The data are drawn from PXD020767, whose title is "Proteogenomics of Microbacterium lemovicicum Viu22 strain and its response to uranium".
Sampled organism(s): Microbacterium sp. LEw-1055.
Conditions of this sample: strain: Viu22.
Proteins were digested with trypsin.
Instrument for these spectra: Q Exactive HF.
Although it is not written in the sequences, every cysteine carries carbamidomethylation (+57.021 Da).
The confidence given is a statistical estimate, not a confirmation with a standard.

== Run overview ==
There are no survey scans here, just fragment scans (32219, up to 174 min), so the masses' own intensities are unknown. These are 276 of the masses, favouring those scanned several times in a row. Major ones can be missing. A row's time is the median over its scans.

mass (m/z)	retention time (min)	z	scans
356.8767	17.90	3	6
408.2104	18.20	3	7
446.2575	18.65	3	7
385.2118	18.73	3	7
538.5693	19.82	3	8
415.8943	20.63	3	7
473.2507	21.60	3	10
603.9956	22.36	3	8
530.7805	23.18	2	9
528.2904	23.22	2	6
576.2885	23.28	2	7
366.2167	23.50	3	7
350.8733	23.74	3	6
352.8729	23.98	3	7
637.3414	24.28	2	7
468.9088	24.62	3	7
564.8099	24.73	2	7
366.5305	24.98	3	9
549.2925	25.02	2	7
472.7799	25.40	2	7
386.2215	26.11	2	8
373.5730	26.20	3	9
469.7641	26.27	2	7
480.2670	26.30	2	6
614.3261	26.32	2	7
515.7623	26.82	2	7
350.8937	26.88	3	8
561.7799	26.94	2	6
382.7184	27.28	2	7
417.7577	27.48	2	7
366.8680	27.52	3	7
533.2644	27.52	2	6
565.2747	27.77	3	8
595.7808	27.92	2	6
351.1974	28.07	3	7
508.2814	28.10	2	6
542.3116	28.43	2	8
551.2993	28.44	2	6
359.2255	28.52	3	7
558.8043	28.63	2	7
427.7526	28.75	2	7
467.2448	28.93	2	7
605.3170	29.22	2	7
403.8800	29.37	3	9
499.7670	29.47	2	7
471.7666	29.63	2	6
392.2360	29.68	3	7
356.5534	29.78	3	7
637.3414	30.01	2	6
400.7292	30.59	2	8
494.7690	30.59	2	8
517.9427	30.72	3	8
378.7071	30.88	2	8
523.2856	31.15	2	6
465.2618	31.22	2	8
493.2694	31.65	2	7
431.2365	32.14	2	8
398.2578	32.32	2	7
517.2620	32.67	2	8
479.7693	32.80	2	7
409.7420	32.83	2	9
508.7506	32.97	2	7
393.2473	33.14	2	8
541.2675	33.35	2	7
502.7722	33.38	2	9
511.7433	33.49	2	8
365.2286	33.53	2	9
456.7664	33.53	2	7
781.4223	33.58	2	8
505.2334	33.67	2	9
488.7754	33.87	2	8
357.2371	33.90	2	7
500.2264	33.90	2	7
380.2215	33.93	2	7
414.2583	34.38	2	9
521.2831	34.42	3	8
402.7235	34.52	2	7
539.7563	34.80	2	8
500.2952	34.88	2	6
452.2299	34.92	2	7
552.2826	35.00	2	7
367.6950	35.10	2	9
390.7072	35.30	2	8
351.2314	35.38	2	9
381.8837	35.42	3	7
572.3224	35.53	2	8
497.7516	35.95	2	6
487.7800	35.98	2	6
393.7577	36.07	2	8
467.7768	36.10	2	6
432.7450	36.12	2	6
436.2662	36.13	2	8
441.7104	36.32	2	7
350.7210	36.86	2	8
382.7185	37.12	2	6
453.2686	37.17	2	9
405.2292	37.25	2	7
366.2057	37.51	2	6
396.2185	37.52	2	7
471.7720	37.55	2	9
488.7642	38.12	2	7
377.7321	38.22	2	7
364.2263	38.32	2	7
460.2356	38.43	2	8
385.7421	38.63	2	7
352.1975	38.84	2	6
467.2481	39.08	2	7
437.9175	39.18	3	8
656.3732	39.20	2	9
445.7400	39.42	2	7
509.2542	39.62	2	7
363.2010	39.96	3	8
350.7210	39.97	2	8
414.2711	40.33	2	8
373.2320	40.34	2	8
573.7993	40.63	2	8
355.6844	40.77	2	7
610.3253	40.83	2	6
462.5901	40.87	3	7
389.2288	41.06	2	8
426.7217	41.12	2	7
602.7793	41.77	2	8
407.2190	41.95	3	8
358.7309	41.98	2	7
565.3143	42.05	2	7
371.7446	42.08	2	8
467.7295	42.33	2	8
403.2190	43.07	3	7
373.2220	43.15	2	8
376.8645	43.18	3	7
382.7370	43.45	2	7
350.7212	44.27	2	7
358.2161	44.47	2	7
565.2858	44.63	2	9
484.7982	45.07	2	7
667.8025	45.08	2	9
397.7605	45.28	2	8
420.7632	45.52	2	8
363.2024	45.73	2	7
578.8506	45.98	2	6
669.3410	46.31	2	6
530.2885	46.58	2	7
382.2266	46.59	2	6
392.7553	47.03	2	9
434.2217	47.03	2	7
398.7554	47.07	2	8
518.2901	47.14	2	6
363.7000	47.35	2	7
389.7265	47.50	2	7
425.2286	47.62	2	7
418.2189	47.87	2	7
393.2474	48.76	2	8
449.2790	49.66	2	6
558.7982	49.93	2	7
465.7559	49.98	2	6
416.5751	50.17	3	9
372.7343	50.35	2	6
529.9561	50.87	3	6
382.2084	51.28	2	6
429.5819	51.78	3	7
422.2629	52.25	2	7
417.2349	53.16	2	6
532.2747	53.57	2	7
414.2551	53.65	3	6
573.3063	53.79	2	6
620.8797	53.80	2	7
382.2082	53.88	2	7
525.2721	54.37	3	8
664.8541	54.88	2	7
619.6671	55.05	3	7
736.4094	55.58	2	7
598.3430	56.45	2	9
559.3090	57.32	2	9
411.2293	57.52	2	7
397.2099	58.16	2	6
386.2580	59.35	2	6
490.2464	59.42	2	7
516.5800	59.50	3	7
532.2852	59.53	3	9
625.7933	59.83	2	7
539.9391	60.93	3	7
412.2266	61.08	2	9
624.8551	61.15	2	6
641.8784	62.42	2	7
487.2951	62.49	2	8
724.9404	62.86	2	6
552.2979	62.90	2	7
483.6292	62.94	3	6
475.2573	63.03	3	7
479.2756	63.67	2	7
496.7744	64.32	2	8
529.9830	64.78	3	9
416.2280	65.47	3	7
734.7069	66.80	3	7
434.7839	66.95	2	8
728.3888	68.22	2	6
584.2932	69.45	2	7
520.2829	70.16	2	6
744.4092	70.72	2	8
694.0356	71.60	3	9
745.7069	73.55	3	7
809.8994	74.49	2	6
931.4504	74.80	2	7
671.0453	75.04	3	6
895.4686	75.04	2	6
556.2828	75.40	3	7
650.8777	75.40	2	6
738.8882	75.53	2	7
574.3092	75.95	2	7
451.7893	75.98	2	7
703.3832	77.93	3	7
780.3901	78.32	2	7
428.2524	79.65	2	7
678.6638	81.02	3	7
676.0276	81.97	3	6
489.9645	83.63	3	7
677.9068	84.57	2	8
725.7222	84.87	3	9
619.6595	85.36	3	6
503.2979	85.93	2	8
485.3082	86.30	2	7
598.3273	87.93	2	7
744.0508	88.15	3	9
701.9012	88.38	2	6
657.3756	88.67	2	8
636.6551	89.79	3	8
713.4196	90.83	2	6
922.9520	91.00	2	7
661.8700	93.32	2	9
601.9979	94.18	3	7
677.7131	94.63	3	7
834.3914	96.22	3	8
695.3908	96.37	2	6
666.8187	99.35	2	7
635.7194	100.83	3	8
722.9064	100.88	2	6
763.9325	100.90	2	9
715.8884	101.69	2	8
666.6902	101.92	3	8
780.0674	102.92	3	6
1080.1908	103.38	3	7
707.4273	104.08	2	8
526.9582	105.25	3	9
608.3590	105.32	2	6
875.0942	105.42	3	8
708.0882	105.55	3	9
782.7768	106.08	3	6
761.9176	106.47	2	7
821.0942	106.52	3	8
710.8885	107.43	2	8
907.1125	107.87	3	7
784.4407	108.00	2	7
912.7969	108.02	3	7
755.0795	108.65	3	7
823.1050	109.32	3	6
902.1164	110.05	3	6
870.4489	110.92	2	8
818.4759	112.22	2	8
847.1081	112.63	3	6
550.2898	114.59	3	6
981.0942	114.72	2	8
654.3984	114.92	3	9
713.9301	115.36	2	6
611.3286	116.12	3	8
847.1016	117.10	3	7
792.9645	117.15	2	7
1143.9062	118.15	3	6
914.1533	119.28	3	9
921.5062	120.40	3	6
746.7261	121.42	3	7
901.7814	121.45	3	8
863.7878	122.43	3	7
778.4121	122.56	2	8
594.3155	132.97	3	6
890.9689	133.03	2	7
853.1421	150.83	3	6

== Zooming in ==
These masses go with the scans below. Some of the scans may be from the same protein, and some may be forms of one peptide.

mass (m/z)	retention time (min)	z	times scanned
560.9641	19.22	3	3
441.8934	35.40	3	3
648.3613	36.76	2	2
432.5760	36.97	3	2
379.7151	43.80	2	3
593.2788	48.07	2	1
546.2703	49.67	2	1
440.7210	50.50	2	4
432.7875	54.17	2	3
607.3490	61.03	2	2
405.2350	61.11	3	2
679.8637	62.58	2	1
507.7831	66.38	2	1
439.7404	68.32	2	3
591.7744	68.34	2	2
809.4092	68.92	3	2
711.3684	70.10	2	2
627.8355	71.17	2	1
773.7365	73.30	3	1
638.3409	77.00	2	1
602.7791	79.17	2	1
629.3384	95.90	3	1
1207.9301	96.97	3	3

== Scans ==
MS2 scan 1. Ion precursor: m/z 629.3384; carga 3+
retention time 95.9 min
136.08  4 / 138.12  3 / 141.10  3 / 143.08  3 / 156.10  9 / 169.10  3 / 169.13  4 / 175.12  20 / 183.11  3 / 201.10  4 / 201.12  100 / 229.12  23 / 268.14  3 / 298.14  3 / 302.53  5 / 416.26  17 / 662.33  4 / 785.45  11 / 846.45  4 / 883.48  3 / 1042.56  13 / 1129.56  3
Best match: DIISMGARPVAIMDQLR [90%]
Matched peaks: y1 175.12, y3 416.26, y5 662.33, y7 846.45, y9 1042.56, b2 229.12, a2 201.12

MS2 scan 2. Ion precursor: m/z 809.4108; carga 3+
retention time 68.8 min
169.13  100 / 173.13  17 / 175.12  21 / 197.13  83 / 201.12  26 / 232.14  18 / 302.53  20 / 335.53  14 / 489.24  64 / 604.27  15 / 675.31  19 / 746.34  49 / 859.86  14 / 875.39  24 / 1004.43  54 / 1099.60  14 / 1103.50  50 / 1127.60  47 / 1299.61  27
Best match: IDDRGKLSLEPVVEEAADQEGR [90%]
Matched peaks: y1 175.12, y2 232.14, y4 489.24, y5 604.27, y6 675.31, y7 746.34, y8 875.39, y9 1004.43, y10 1103.50, y12 1299.61, b10 1127.60, a2 201.12, internal PV-CO 169.13, internal PV 197.13

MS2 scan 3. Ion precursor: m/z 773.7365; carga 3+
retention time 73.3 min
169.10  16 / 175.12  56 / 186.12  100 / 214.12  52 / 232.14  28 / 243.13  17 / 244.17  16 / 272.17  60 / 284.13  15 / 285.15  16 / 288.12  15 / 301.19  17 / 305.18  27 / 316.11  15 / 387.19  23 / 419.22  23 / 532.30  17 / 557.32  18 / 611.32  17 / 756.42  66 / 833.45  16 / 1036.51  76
Best match: NVANASGLKVTEVPGEAAFYGPK [90%]
Matched peaks: y2 244.17, y3 301.19, y5 611.32, y10 1036.51, b2 214.12, b3 285.15, a2 186.12, internal PGE 284.13

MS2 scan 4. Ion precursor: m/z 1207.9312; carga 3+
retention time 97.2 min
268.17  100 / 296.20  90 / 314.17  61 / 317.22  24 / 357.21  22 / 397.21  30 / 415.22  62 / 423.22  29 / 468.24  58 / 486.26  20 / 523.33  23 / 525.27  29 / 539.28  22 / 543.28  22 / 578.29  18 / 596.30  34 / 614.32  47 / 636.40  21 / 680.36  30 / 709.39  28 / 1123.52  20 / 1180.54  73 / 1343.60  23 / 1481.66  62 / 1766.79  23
Best match: ATLEAAGITTPVVLNLQYNGDHYGPSSGDEYAAVK [90%]
Matched peaks: y3 317.22, y6 680.36, y11 1123.52, y12 1180.54, y13 1343.60, y17 1766.79, b4 415.22, b5 486.26, b7 614.32, b3-H2O 268.17, b4-H2O 397.21, b5-H2O 468.24, b6-H2O 539.28, b7-H2O 596.30, b8-H2O 709.39, internal PVV 296.20, internal LEA 314.17, internal PVVLN 523.33, internal PVVLNL 636.40

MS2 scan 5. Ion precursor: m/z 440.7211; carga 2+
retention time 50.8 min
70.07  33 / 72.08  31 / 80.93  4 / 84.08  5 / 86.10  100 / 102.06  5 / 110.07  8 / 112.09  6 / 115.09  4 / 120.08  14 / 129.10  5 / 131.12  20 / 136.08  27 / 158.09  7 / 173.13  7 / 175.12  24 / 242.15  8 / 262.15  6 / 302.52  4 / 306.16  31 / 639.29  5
Best match: LQAFDMR [40%]
Matched peaks: y1 175.12, y2 306.16, y5 639.29, b2 242.15, y1-NH3 158.09, immonium L/I 86.10, immonium R-NH3 112.09, immonium F 120.08

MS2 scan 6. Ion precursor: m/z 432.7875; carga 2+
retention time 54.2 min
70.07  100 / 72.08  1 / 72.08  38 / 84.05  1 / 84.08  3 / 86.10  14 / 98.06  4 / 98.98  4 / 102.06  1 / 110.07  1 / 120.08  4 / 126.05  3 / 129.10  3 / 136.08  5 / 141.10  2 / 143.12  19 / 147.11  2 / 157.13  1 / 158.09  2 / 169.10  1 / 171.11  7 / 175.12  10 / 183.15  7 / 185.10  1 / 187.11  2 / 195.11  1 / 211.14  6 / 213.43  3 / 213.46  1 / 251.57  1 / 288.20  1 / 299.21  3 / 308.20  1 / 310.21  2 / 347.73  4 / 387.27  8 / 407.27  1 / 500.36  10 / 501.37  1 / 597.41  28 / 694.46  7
Best match: VAPPLVIR [90%]
Matched peaks: y1 175.12, y2 288.20, y3 387.27, y4 500.36, y5 597.41, y5^2+ 299.21, y6 694.46, y6^2+ 347.73, b2 171.11, y1-NH3 158.09, a2 143.12, internal AP-CO 141.10, internal AP 169.10, internal PL-CO 183.15, internal PP 195.11, internal PL 211.14, internal PPL 308.20, internal PLV 310.21, internal PPLV 407.27, immonium P 70.07, immonium V 72.08, immonium L/I 86.10

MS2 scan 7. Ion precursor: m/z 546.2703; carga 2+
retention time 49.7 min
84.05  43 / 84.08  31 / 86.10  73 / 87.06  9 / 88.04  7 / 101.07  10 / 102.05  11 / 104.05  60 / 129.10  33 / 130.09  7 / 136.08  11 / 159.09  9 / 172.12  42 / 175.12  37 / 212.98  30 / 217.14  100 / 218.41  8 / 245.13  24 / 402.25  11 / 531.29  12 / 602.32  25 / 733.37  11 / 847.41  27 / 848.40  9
Best match: MLNMADGLAR [99%]
Matched peaks: y1 175.12, y5 531.29, y6 602.32, y7 733.37, y8 847.41, b2 245.13, a2 217.14, immonium L/I 86.10, immonium N 87.06, immonium D 88.04, immonium M 104.05

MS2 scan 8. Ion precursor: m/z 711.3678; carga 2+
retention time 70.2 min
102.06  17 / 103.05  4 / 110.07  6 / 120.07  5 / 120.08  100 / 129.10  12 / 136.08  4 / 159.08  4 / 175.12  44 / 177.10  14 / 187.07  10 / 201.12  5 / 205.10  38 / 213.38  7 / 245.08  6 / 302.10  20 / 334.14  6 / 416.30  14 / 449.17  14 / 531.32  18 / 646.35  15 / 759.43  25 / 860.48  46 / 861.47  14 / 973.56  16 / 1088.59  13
Best match: FGEDLTLDDLKR [99%]
Matched peaks: y1 175.12, y3 416.30, y4 531.32, y5 646.35, y6 759.43, y7 860.48, y8 973.56, y9 1088.59, b2 205.10, b3 334.14, b4 449.17, a2 177.10, internal GE-CO 159.08, internal GE 187.07, internal ED 245.08, internal GED 302.10, immonium E 102.06, immonium F 120.08

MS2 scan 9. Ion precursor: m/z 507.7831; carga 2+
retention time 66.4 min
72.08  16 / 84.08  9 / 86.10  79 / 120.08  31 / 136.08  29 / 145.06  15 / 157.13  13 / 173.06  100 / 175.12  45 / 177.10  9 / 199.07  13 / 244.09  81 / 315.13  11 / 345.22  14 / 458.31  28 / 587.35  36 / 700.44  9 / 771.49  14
Best match: DGAAIEIGLR [85%]; DGAAIELGLR [15%]
Matched peaks (first sequence): y1 175.12, y3 345.22, y4 458.31, y5 587.35, y6 700.44, b2 173.06, b3 244.09, b4 315.13, a2 145.06, immonium L/I 86.10

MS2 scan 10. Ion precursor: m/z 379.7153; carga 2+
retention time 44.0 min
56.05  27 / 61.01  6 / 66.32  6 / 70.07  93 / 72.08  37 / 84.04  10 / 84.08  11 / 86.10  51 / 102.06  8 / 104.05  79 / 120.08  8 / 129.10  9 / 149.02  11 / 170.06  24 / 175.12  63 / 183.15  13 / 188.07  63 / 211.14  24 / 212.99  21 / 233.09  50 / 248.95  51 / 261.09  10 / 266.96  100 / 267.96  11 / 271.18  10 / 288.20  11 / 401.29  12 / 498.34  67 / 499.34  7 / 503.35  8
Best match: none found

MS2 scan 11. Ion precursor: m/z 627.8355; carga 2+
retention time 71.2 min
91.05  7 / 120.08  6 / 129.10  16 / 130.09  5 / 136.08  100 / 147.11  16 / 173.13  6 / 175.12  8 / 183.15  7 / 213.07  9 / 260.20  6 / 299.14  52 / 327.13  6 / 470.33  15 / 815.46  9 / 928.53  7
Best match: YYLSEEPILK [99%]
Matched peaks: y1 147.11, y2 260.20, y4 470.33, y7 815.46, y8 928.53, b2 327.13, y1-H2O 129.10, y1-NH3 130.09, a2 299.14, immonium Y 136.08

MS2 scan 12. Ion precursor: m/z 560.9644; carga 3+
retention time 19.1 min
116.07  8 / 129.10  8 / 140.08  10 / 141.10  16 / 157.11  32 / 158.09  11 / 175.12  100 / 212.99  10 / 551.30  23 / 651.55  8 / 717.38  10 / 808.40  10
Best match: RPAPEAADRTQALER [90%]
Matched peaks: y1 175.12, y6 717.38, b5 551.30, b8 808.40, y1-H2O 157.11, y1-NH3 158.09

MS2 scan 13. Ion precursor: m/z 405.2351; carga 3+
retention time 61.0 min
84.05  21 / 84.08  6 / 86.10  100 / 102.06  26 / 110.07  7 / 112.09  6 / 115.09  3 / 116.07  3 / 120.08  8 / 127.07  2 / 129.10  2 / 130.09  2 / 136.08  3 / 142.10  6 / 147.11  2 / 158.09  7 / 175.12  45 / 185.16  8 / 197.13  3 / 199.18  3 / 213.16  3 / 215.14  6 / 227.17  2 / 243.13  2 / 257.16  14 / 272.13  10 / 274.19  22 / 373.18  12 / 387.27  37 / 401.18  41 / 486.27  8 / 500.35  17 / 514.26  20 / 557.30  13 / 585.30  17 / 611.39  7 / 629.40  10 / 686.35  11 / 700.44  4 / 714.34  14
Best match: RDELAEIIVR [99%]
Matched peaks: y1 175.12, y2 274.19, y3 387.27, y4 500.35, y5 629.40, y6 700.44, b2 272.13, b3 401.18, b4 514.26, b5 585.30, b6 714.34, y1-NH3 158.09, y2-NH3 257.16, y5-H2O 611.39, a3 373.18, a4 486.27, a5 557.30, a6 686.35, internal IV-CO 185.16, internal II-CO 199.18, internal IV 213.16, internal EL-CO 215.14, internal II 227.17, internal EL 243.13, immonium E-H2O 84.05, immonium L/I 86.10, immonium E 102.06, immonium R-NH3 112.09

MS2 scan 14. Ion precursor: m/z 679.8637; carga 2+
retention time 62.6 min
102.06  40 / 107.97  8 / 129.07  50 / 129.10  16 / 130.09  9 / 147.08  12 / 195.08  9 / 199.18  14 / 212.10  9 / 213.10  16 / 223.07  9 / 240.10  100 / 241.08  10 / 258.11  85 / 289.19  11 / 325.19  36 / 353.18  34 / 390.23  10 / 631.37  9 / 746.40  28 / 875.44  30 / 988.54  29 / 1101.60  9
Best match: EQILEDAGLTAAK [99%]
Matched peaks: y3 289.19, y4 390.23, y7 631.37, y8 746.40, y9 875.44, y10 988.54, y11 1101.60, b2 258.11, y1-H2O 129.10, y1-NH3 130.09, b2-H2O 240.10, b2-NH3 241.08, b3-H2O 353.18, a1 102.06, internal AG 129.07

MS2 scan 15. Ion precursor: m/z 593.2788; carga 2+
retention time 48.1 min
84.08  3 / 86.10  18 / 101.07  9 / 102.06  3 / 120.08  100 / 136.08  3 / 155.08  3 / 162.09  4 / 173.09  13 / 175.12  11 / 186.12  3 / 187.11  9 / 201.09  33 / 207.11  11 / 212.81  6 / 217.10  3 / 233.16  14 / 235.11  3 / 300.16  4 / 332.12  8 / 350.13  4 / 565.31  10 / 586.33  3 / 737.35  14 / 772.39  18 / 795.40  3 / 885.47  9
Best match: FSDVGDYQVR [99%]
Matched peaks: y1 175.12, y4 565.31, y6 737.35, b2 235.11, b3 350.13, b2-H2O 217.10, b3-H2O 332.12, a2 207.11, immonium Q 101.07, immonium F 120.08, immonium Y 136.08

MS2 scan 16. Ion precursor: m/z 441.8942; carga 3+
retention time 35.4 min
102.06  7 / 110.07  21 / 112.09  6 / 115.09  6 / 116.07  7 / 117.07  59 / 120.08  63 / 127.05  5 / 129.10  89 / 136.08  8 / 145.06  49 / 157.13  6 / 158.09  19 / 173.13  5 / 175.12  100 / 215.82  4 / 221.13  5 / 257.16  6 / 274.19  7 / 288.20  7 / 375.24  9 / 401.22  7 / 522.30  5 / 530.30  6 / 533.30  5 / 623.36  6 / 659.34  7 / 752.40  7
Best match: SGDGVRETFTVR [99%]
Matched peaks: y1 175.12, y2 274.19, y3 375.24, y4 522.30, y5 623.36, y6 752.40, b2 145.06, y1-NH3 158.09, y2-NH3 257.16, b2-H2O 127.05, a2 117.07, immonium E 102.06, immonium R-NH3 112.09, immonium F 120.08

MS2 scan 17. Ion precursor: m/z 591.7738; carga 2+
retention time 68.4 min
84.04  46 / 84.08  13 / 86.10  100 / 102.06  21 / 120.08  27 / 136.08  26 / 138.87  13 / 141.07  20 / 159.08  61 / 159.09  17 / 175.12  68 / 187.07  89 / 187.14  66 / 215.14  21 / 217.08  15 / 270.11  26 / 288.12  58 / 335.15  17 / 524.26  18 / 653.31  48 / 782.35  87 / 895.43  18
Best match: GETLEEYWR [99%]
Matched peaks: y1 175.12, y3 524.26, y4 653.31, y5 782.35, y6 895.43, b2 187.07, b3 288.12, b3-H2O 270.11, a2 159.08, internal TL-CO 187.14, internal TL 215.14, immonium E-H2O 84.04, immonium L/I 86.10, immonium E 102.06, immonium Y 136.08, immonium W 159.09

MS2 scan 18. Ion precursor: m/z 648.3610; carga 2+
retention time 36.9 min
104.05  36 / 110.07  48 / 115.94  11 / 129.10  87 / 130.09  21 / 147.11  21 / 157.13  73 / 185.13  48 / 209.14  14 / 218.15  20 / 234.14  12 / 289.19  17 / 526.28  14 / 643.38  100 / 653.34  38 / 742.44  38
Best match: AIMTHVPGTVAAK [99%]
Matched peaks: y1 147.11, y2 218.15, y3 289.19, y7 643.38, y8 742.44, b2 185.13, b6 653.34, y1-H2O 129.10, y1-NH3 130.09, a2 157.13, immonium M 104.05, immonium H 110.07

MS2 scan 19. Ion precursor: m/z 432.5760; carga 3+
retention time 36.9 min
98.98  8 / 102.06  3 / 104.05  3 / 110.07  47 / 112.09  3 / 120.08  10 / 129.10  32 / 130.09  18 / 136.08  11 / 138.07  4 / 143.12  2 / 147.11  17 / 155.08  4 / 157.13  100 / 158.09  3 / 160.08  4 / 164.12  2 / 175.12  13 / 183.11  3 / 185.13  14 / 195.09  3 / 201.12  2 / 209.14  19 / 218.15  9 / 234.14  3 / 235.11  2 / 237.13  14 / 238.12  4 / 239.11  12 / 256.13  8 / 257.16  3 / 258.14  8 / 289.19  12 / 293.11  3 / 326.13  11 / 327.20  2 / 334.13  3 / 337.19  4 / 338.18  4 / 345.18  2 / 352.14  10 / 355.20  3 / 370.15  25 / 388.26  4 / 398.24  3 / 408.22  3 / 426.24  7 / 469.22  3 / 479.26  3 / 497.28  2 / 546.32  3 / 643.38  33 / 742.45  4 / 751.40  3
The same neutral mass as scan 18, at another charge and at about the same time. Shared peaks include that scan's b2, y1, y2, y3, y7 and y8.
Best match: AIMTHVPGTVAAK [99%]
Matched peaks: y1 147.11, y2 218.15, y3 289.19, y4 388.26, y6 546.32, y7 643.38, y8 742.45, b2 185.13, y1-H2O 129.10, y1-NH3 130.09, y2-NH3 201.12, a2 157.13, internal PG 155.08, internal HV-CO 209.14, internal HV 237.13, internal PGT-H2O 238.12, internal TH 239.11, internal PGT 256.13, internal GTV 258.14, internal THV 338.18, internal MTH-H2O 352.14, internal VPGT 355.20, internal MTH 370.15, internal PGTVA 426.24, internal MTHV 469.22, internal PGTVAA 497.28, immonium M 104.05, immonium H 110.07

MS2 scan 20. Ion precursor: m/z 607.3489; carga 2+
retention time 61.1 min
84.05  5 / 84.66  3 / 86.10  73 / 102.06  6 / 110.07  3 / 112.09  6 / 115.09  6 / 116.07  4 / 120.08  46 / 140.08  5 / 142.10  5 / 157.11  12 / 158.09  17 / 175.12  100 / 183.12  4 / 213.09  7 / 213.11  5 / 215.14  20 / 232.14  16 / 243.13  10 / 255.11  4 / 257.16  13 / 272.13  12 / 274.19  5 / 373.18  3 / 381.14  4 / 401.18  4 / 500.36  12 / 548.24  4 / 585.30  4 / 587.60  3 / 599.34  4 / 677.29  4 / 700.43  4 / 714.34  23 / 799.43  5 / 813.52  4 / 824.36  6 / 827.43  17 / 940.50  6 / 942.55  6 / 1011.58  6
The same neutral mass as scan 13, in a different charge state and at about the same time. Shared peaks include that scan's b2, b3, b5, b6, y1, y2, y4 and y6.
Best match: RDELAEIIVR [99%]
Matched peaks: y1 175.12, y2 274.19, y4 500.36, y6 700.43, y7 813.52, y8 942.55, b2 272.13, b3 401.18, b5 585.30, b6 714.34, b7 827.43, b8 940.50, y1-H2O 157.11, y1-NH3 158.09, y2-NH3 257.16, b2-NH3 255.11, a3 373.18, a7 799.43, immonium E-H2O 84.05, immonium L/I 86.10, immonium E 102.06, immonium R-NH3 112.09

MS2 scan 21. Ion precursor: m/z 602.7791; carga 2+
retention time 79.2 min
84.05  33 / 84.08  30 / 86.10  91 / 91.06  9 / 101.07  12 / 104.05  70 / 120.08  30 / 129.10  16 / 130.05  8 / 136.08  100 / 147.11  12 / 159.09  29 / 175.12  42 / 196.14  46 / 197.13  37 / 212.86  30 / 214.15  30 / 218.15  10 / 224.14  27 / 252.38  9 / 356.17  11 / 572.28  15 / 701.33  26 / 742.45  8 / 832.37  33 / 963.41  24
Best match: QLMMEYFSR [99%]
Matched peaks: y1 175.12, y4 572.28, y5 701.33, y6 832.37, y7 963.41, b2-H2O 224.14, b3-NH3 356.17, a1 101.07, a2 214.15, immonium E-H2O 84.05, immonium L/I 86.10, immonium M 104.05, immonium F 120.08, immonium Y 136.08

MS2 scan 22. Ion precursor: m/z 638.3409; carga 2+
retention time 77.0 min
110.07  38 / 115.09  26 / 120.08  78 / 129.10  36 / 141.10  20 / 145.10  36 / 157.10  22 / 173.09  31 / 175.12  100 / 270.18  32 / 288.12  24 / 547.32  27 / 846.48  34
Best match: TADAAWLVSSVR [80%]
Matched peaks: y1 175.12, y5 547.32, y7 846.48, b2 173.09, b3 288.12, a2 145.10

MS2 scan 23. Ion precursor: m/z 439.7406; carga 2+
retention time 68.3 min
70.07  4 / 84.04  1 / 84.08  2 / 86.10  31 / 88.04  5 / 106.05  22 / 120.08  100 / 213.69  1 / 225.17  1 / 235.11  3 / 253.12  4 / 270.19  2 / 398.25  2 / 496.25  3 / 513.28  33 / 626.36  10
Best match: RLQDLFS [99%]
Matched peaks: y1 106.05, y2 253.12, b2 270.19, b3 398.25, b4 513.28, b5 626.36, y1-H2O 88.04, y2-H2O 235.11, b4-NH3 496.25, immonium Q-NH3 84.04, immonium L/I 86.10, immonium F 120.08

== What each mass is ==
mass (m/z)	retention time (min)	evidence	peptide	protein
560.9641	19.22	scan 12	RPAPEAADRTQALER	-
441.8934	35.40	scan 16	SGDGVRETFTVR	-
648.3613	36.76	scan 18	AIMTHVPGTVAAK	-
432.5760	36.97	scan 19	AIMTHVPGTVAAK	-
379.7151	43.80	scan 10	unassigned	-
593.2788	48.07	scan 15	FSDVGDYQVR	-
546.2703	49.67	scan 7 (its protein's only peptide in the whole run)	MLNMADGLAR	CCA tRNA nucleotidyltransferase (A0AAD3WZQ4) (rests on one peptide)
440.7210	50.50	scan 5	LQAFDMR (only a guess)	a variant or close relative of D-3-phosphoglycerate dehydrogenase (A0A147EN94), if the peptide is right
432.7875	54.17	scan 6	VAPPLVIR	-
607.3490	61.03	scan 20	RDELAEIIVR	-
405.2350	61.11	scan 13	RDELAEIIVR	-
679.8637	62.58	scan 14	EQILEDAGLTAAK	-
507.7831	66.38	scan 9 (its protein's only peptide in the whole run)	DGAAIEIGLR	araA (rests on one peptide)
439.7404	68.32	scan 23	RLQDLFS	-
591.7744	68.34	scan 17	GETLEEYWR	-
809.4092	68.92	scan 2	IDDRGKLSLEPVVEEAADQEGR	-
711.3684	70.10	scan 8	FGEDLTLDDLKR	-
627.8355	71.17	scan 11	YYLSEEPILK	-
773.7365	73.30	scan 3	NVANASGLKVTEVPGEAAFYGPK	-
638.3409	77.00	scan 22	TADAAWLVSSVR (uncertain)	-
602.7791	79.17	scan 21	QLMMEYFSR	-
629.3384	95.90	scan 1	DIISMGARPVAIMDQLR	-
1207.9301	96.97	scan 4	ATLEAAGITTPVVLNLQYNGDHYGPSSGDEYAAVK	-